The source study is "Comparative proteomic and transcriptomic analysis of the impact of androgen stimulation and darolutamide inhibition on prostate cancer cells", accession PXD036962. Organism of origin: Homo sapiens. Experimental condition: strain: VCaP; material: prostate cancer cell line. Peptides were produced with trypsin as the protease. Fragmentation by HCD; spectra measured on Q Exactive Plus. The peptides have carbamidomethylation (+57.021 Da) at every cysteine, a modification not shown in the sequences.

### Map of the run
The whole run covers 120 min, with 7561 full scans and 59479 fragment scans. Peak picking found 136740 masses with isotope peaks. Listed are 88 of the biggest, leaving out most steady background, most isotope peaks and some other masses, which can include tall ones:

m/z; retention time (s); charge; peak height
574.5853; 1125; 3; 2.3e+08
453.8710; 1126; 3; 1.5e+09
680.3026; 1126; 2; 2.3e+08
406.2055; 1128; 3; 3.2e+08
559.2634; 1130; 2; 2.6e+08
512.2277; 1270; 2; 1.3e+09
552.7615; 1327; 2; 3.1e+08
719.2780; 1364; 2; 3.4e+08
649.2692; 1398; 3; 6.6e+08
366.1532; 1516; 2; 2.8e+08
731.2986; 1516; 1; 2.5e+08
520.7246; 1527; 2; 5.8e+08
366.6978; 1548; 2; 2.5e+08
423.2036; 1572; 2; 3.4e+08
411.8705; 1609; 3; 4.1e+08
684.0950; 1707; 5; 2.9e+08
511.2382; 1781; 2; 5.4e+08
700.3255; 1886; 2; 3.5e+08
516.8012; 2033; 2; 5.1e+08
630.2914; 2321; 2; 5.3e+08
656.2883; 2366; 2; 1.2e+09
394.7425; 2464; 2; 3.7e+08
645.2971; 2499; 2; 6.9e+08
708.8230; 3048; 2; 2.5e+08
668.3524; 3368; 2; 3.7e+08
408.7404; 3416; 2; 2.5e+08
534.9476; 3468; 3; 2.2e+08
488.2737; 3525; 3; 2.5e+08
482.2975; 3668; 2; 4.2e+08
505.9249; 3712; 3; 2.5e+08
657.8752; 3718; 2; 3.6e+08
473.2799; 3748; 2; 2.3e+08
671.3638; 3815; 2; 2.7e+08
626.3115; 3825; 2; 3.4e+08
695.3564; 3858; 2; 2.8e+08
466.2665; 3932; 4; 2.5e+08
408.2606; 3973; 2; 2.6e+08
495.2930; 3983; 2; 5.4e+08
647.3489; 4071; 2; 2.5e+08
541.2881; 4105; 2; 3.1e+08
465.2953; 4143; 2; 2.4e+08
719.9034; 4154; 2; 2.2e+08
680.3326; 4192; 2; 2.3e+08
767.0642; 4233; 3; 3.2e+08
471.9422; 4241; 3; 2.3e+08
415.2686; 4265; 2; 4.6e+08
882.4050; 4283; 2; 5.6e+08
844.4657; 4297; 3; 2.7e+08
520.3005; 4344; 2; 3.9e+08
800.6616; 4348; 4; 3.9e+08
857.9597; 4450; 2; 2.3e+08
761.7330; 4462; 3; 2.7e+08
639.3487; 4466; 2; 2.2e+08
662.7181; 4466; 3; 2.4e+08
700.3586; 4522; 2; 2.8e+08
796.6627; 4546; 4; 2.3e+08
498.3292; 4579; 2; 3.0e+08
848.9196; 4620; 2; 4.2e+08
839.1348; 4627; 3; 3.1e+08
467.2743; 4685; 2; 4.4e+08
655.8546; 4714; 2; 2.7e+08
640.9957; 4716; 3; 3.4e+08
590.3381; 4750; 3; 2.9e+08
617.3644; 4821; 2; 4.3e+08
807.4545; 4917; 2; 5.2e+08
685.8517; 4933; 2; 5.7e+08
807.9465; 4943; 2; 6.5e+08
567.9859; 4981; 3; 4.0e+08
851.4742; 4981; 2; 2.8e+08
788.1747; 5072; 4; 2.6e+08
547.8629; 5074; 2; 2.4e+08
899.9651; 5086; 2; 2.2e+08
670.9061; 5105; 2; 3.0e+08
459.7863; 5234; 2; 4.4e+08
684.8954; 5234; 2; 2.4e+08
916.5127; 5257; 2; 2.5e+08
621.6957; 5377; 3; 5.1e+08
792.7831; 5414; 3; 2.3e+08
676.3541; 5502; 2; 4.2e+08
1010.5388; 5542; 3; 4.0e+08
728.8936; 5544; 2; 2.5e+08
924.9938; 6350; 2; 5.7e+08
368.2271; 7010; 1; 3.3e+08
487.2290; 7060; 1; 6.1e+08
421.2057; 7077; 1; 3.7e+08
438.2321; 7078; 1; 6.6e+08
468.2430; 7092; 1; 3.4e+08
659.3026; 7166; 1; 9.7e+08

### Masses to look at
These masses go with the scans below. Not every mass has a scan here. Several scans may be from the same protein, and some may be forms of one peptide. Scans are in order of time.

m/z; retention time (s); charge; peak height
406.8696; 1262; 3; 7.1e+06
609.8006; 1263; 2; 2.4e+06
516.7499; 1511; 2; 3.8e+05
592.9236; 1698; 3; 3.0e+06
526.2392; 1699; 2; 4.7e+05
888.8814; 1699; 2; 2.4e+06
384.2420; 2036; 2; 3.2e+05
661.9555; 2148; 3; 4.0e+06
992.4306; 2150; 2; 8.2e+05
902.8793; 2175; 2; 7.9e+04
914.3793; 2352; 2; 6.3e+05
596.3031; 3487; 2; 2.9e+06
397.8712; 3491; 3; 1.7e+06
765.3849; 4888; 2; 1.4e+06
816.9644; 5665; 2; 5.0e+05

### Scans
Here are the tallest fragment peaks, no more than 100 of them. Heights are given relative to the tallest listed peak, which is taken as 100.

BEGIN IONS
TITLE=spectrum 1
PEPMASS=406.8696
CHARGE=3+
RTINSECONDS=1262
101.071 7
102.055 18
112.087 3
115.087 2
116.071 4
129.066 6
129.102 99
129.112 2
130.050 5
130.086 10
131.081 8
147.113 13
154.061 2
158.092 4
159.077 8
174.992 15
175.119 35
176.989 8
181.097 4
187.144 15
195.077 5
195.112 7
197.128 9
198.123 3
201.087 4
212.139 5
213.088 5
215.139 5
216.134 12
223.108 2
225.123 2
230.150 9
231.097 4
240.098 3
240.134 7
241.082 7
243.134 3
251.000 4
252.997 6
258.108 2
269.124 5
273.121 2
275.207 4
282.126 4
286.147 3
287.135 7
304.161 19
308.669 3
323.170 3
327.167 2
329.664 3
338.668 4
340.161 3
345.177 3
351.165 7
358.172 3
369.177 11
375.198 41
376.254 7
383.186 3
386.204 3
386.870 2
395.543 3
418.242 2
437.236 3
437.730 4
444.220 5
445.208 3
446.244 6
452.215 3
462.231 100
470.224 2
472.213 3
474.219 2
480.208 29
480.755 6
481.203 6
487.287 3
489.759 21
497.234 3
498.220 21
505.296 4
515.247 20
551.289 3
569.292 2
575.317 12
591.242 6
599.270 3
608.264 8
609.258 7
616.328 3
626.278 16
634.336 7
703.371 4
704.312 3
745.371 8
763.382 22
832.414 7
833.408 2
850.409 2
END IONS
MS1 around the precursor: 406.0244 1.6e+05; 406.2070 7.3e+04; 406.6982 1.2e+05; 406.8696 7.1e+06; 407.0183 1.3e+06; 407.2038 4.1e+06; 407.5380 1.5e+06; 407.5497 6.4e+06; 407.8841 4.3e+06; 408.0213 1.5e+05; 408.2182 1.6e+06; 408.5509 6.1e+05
What it could be:
- EEKEQLSAER | 99%
Matched peaks: 175.119: y1; 304.161: y2; 375.198: y3; 462.231: y4; 575.317: y5; 703.371: y6; 832.414: y7; 480.755: y8^2; 158.092: y1-17; 286.147: y2-18; 287.135: y2-17; 358.172: y3-17; 444.220: y4-18; 445.208: y4-17; 223.108: y4-17^2; 241.082: b2-18; 369.177: b3-18; 498.220: b4-18; 626.278: b5-18; 102.055: a1; 231.097: a2; 386.204: KEQ internal; 515.247: EKEQ internal; 101.071: imm(Q); 112.087: imm(R-17); 129.112: imm(R)

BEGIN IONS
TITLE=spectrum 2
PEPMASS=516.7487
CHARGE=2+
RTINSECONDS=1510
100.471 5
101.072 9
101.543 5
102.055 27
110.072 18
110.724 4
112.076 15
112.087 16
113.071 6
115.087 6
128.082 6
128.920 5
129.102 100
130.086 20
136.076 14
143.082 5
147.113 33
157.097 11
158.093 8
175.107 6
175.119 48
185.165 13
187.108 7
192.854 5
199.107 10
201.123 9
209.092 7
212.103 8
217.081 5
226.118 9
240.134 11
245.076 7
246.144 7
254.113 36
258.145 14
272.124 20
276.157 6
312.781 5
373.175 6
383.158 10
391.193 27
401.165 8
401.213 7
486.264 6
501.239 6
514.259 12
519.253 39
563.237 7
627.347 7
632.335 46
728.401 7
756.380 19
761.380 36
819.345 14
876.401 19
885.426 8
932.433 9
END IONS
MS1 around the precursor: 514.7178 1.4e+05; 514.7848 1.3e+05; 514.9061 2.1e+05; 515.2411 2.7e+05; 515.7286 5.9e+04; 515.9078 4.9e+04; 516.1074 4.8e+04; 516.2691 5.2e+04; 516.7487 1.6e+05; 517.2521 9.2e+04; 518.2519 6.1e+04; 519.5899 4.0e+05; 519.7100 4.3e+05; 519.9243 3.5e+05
What it could be:
- [Formyl]-KDELQSER | 90%
Matched peaks: 175.119: y1; 391.193: y3; 519.253: y4; 632.335: y5; 761.380: y6; 876.401: y7; 157.097: b1; 272.124: b2; 401.165: b3; 158.093: y1-17; 501.239: y4-18; 254.113: b2-18; 383.158: b3-18; 129.102: a1; 373.175: a3; 217.081: SE internal; 245.076: DE internal; 101.072: imm(Q); 102.055: imm(E); 112.087: imm(R-17)

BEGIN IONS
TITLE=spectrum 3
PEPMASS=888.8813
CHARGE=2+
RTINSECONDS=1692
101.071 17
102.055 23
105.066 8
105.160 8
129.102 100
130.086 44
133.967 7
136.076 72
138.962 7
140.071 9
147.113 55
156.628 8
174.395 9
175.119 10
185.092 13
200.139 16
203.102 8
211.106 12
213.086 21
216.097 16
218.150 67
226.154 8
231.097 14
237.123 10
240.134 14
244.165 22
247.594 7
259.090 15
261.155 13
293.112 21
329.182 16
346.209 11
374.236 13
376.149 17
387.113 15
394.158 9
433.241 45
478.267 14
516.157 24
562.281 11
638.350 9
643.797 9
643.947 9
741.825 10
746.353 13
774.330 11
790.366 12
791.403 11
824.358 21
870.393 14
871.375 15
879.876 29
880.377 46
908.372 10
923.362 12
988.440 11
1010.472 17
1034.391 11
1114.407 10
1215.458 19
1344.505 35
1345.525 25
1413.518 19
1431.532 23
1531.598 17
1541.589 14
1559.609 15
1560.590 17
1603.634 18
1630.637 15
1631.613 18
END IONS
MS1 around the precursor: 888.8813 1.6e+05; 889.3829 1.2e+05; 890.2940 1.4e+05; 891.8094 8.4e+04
What it could be:
- ETYEEDREYESQAK | 99%
Matched peaks: 147.113: y1; 218.150: y2; 346.209: y3; 433.241: y4; 562.281: y5; 1010.472: y8; 824.358: y13^2; 231.097: b2; 394.158: b3; 923.362: b7; 1215.458: b9; 1344.505: b10; 1431.532: b11; 1559.609: b12; 1630.637: b13; 129.102: y1-18; 130.086: y1-17; 200.139: y2-18; 329.182: y3-17; 213.086: b2-18; 376.149: b3-18; 1034.391: b8-18; 1413.518: b11-18; 1541.589: b12-18; 102.055: a1; 203.102: a2; 879.876: prec-18^2; 880.377: prec-17^2; 216.097: SQ internal; 259.090: EE internal; 293.112: YE internal; 101.071: imm(Q); 136.076: imm(Y)

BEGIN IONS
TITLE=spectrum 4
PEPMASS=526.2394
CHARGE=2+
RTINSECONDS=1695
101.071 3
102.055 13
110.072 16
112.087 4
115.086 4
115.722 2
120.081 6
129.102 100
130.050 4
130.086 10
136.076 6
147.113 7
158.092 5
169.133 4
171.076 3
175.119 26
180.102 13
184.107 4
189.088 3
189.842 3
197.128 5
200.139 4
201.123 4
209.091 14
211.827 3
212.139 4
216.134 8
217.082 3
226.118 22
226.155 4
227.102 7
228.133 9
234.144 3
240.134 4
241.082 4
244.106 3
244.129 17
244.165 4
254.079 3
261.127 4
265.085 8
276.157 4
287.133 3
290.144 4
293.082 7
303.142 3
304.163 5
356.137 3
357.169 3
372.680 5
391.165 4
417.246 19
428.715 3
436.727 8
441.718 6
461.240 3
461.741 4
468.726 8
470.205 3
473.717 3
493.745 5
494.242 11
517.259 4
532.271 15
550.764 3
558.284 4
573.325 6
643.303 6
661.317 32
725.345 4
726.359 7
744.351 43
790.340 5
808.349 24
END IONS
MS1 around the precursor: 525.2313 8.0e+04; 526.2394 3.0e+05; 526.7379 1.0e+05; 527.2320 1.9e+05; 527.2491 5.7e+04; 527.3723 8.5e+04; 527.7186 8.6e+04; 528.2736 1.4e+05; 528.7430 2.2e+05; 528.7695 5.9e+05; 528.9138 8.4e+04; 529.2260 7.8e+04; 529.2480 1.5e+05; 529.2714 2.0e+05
What it could be:
- DKM[Oxidation]EDIER | 99%
Matched peaks: 175.119: y1; 304.163: y2; 417.246: y3; 532.271: y4; 661.317: y5; 808.349: y6; 468.726: y7^2; 244.129: b2; 391.165: b3; 158.092: y1-17; 287.133: y2-17; 643.303: y5-18; 744.351: y6-64; 790.340: y6-18; 436.727: y7-64^2; 226.118: b2-18; 227.102: b2-17; 216.134: a2; 494.242: prec-64^2; 102.055: imm(E); 112.087: imm(R-17)

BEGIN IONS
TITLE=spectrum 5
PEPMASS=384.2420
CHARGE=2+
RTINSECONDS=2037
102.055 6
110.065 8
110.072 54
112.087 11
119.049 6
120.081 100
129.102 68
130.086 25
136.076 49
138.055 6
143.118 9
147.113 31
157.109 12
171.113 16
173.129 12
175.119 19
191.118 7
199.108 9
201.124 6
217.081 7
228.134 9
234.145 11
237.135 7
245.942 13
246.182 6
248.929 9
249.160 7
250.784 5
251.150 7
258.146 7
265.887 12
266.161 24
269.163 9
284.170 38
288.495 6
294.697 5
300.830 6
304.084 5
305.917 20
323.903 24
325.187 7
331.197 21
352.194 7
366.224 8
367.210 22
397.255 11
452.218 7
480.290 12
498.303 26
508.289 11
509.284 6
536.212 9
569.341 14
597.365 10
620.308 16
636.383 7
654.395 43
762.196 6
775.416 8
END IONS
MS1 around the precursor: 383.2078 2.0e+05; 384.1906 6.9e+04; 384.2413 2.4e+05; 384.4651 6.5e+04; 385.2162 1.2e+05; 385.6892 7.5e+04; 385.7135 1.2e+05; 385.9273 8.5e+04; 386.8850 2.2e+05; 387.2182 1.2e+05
What it could be:
- LGVTLHK | 99%
Matched peaks: 147.113: y1; 284.170: y2; 397.255: y3; 498.303: y4; 597.365: y5; 654.395: y6; 171.113: b2; 129.102: y1-18; 130.086: y1-17; 266.161: y2-18; 480.290: y4-18; 636.383: y6-18; 143.118: a2; 258.146: GVT internal; 110.072: imm(H)

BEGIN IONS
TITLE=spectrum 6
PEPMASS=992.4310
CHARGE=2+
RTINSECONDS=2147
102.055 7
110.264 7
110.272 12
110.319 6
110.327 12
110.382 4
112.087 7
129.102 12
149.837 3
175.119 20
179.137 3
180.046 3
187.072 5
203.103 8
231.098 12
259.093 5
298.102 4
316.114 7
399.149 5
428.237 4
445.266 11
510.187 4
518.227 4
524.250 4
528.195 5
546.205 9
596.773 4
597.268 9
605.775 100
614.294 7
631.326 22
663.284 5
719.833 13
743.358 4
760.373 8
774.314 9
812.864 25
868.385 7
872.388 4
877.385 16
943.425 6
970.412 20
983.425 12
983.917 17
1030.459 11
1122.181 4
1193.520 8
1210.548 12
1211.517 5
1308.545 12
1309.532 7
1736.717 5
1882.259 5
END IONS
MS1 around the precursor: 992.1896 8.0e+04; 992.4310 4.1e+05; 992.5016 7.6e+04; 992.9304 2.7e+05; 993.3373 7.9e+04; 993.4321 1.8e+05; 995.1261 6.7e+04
What it could be:
- TEEGEIDYSAEEGENRR | 99%
Matched peaks: 175.119: y1; 445.266: y3; 631.326: y5; 760.373: y6; 524.250: y9^2; 1210.548: y10; 605.775: y10^2; 663.284: y11^2; 719.833: y12^2; 812.864: y14^2; 877.385: y15^2; 231.098: b2; 546.205: b5; 774.314: b7; 428.237: y3-17; 614.294: y5-17; 872.388: y7-17; 943.425: y8-17; 1030.459: y9-17; 1193.520: y10-17; 596.773: y10-18^2; 597.268: y10-17^2; 1308.545: y11-17; 1736.717: y15-17; 868.385: y15-18^2; 399.149: b4-18; 528.195: b5-18; 203.103: a2; 983.425: prec-18^2; 983.917: prec-17^2; 187.072: EG internal; 259.093: EE internal; 298.102: EEG-18 internal; 316.114: EEG internal; 102.055: imm(E); 112.087: imm(R-17)

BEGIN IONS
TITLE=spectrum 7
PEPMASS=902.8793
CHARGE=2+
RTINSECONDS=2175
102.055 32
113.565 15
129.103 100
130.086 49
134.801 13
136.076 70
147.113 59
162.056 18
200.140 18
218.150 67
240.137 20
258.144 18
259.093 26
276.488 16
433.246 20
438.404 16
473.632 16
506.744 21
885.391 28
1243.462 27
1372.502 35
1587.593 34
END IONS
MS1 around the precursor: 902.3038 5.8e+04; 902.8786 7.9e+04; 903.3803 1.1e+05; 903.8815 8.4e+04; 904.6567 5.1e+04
What it could be:
- [Formyl]-ETYEEDREYESQAK | 40%
Matched peaks: 147.113: y1; 218.150: y2; 433.246: y4; 259.093: b2; 1243.462: b9; 1372.502: b10; 1587.593: b12; 129.103: y1-18; 130.086: y1-17; 200.140: y2-18; 102.055: imm(E); 136.076: imm(Y)

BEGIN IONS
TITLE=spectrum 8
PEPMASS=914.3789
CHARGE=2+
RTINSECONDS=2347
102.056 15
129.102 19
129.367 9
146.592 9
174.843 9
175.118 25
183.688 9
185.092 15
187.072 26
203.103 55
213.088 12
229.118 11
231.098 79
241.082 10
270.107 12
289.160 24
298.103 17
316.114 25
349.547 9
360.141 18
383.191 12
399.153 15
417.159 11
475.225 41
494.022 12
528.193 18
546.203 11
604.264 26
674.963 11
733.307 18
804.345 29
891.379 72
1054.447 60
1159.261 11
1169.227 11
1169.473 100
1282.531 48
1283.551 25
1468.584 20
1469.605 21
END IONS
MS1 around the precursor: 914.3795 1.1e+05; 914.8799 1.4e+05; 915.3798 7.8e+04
Relative to scan 6, the neutral mass is about 156.10 Da lighter. The peaks in common include scan 6's b2, b5 and y1. Shifted by that mass: scan 6's y3 to 289.160 (y2 here), y5 to 475.225 (y4 here), y6 to 604.264 (y5 here), y10 to 1054.447 (y9 here).
What it could be:
- TEEGEIDYSAEEGENR | 99%
Matched peaks: 175.118: y1; 289.160: y2; 475.225: y4; 604.264: y5; 733.307: y6; 804.345: y7; 891.379: y8; 1054.447: y9; 1169.473: y10; 1282.531: y11; 231.098: b2; 360.141: b3; 417.159: b4; 546.203: b5; 213.088: b2-18; 399.153: b4-18; 528.193: b5-18; 203.103: a2; 187.072: EG internal; 229.118: ID internal; 298.103: EEG-18 internal; 316.114: EEG internal; 102.056: imm(E)

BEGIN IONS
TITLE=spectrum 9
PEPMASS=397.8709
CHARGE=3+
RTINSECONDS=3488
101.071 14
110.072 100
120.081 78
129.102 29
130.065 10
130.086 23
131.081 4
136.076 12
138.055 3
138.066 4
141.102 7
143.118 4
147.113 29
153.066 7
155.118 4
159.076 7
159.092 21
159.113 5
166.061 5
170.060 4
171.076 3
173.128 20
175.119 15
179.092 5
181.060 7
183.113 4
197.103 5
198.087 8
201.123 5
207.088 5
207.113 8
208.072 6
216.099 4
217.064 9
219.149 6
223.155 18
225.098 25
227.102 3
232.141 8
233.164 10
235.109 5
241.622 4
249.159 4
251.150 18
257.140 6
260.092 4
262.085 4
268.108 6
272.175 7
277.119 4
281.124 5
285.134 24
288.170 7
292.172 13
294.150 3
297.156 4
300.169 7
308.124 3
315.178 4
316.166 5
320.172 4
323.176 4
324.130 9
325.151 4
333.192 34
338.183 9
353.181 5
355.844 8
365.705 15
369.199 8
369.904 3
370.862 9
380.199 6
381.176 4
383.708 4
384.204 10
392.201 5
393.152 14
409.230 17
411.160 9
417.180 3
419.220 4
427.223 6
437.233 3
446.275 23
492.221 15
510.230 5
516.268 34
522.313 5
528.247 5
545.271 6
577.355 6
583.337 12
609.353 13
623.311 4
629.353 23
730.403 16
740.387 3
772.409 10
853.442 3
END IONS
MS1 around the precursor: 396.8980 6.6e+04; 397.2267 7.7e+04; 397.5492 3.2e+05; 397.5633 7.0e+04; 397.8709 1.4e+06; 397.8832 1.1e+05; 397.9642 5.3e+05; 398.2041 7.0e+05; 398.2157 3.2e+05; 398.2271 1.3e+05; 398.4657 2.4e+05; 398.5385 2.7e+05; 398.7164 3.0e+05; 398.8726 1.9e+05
What it could be:
- M[Oxidation]NTVFHIWK | 99%
Matched peaks: 147.113: y1; 333.192: y2; 446.275: y3; 583.337: y4; 292.172: y4^2; 730.403: y5; 365.705: y5^2; 262.085: b2; 129.102: y1-18; 130.086: y1-17; 316.166: y2-17; 198.087: b2-64; 545.271: b5-64; 384.204: VFH internal; 437.233: HIW internal; 110.072: imm(H); 120.081: imm(F); 159.092: imm(W)

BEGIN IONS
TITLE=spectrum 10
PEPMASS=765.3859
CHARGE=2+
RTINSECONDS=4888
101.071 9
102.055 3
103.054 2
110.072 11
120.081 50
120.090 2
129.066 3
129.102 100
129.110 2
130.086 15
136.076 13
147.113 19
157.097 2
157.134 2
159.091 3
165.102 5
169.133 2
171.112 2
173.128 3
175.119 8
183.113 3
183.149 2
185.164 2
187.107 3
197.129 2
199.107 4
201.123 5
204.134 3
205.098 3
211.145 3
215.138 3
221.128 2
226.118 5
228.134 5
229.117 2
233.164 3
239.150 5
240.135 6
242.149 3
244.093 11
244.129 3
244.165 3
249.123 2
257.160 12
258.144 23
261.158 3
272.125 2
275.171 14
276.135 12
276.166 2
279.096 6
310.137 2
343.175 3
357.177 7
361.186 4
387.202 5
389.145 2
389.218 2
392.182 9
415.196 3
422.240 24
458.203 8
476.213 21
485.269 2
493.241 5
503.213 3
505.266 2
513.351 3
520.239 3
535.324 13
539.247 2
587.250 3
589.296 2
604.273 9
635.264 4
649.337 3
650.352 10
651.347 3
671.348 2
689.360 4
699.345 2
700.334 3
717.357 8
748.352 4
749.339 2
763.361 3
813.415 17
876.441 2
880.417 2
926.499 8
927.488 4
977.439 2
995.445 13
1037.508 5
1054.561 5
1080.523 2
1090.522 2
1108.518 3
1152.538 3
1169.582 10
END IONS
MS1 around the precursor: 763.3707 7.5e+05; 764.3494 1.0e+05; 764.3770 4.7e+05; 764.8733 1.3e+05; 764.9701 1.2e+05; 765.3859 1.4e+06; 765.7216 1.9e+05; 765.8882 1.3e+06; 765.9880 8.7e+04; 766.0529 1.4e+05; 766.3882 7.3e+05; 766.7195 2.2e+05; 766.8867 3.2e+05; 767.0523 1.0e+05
What it could be:
- [Formyl]-GFKDQIYDIFQK | 90%
Matched peaks: 147.113: y1; 275.171: y2; 422.240: y3; 535.324: y4; 650.352: y5; 813.415: y6; 926.499: y7; 1054.561: y8; 1169.582: y9; 649.337: y10^2; 361.186: b3; 476.213: b4; 604.273: b5; 717.357: b6; 880.417: b7; 995.445: b8; 129.102: y1-18; 130.086: y1-17; 257.160: y2-18; 258.144: y2-17; 343.175: b3-18; 458.203: b4-18; 587.250: b5-17; 699.345: b6-18; 700.334: b6-17; 977.439: b8-18; 1090.522: b9-18; 205.098: a2; 689.360: a6; 201.123: DI-28 internal; 229.117: DI internal; 233.164: IF-28 internal; 242.149: QI internal; 244.093: DQ internal; 244.129: KD internal; 261.158: IF internal; 276.135: FQ internal; 279.096: YD internal; 357.177: DQI internal; 389.218: IFQ internal; 392.182: IYD internal; 485.269: KDQI internal; 505.266: IYDI internal; 520.239: DQIY internal; 539.247: YDIF internal; 101.071: imm(Q); 120.081: imm(F); 136.076: imm(Y)

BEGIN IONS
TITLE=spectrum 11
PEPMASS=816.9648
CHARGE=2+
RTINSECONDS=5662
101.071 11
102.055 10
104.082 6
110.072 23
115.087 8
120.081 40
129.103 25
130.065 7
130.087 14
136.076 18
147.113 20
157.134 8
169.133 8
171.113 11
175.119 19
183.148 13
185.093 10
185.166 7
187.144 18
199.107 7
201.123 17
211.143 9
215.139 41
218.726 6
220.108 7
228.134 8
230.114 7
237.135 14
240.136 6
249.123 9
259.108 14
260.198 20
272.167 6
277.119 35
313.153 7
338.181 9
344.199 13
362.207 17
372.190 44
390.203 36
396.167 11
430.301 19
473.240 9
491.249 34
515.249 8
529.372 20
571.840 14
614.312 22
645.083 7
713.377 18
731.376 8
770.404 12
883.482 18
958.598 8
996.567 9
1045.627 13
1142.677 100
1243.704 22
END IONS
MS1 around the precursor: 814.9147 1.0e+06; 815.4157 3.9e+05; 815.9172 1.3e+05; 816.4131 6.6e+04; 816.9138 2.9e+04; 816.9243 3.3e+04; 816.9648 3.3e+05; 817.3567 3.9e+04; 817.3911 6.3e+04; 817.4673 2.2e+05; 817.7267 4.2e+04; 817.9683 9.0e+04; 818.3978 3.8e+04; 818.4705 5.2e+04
What it could be:
- [Formyl]-FTITPSTTQVVGILK | 85%
Matched peaks: 147.113: y1; 260.198: y2; 430.301: y4; 529.372: y5; 958.598: y9; 1045.627: y10; 1142.677: y11; 571.840: y11^2; 277.119: b2; 390.203: b3; 491.249: b4; 129.103: y1-18; 130.087: y1-17; 259.108: b2-18; 372.190: b3-18; 473.240: b4-18; 249.123: a2; 362.207: a3; 171.113: GI internal; 185.093: PS internal; 187.144: TI-28 internal; 199.107: TP internal; 215.139: TI internal; 228.134: QV internal; 230.114: TQ internal; 515.249: PSTTQ internal; 614.312: PSTTQV internal; 101.071: imm(Q); 120.081: imm(F)

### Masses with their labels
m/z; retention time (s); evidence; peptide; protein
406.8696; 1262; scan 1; EEKEQLSAER; SMC3
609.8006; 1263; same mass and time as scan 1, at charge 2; EEKEQLSAER; SMC3
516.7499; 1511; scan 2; [Formyl]-KDELQSER; SMC3
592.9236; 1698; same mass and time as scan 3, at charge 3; ETYEEDREYESQAK; HNRNPLL
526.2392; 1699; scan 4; DKM[Oxidation]EDIER; SMC3
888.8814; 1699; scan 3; ETYEEDREYESQAK; HNRNPLL
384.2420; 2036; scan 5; LGVTLHK; TMEM87A
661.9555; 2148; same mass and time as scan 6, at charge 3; TEEGEIDYSAEEGENRR; HNRNPLL
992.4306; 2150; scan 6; TEEGEIDYSAEEGENRR; HNRNPLL
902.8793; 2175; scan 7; [Formyl]-ETYEEDREYESQAK (only a guess); HNRNPLL, if the peptide is right
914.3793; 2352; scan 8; TEEGEIDYSAEEGENR; HNRNPLL
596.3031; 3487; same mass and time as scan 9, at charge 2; M[Oxidation]NTVFHIWK; NIPSNAP3A
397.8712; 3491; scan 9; M[Oxidation]NTVFHIWK; NIPSNAP3A
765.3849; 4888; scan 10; [Formyl]-GFKDQIYDIFQK; EIF4A1
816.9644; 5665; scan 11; [Formyl]-FTITPSTTQVVGILK; CAPZA2

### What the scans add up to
- Scans 1, 2 and 4: 3 peptides of Structural maintenance of chromosomes protein 3 (SMC3, Q9UQE7). These scans cover residues 265-272, 286-295 and 462-469 of its 1217 residues.
- Scans 3, 6 and 8: 3 peptides of Heterogeneous nuclear ribonucleoprotein L-like (HNRNPLL, Q8WVV9). These scans cover residues 10-23 and 27-43 of its 542 residues. Scan 7 may belong here too.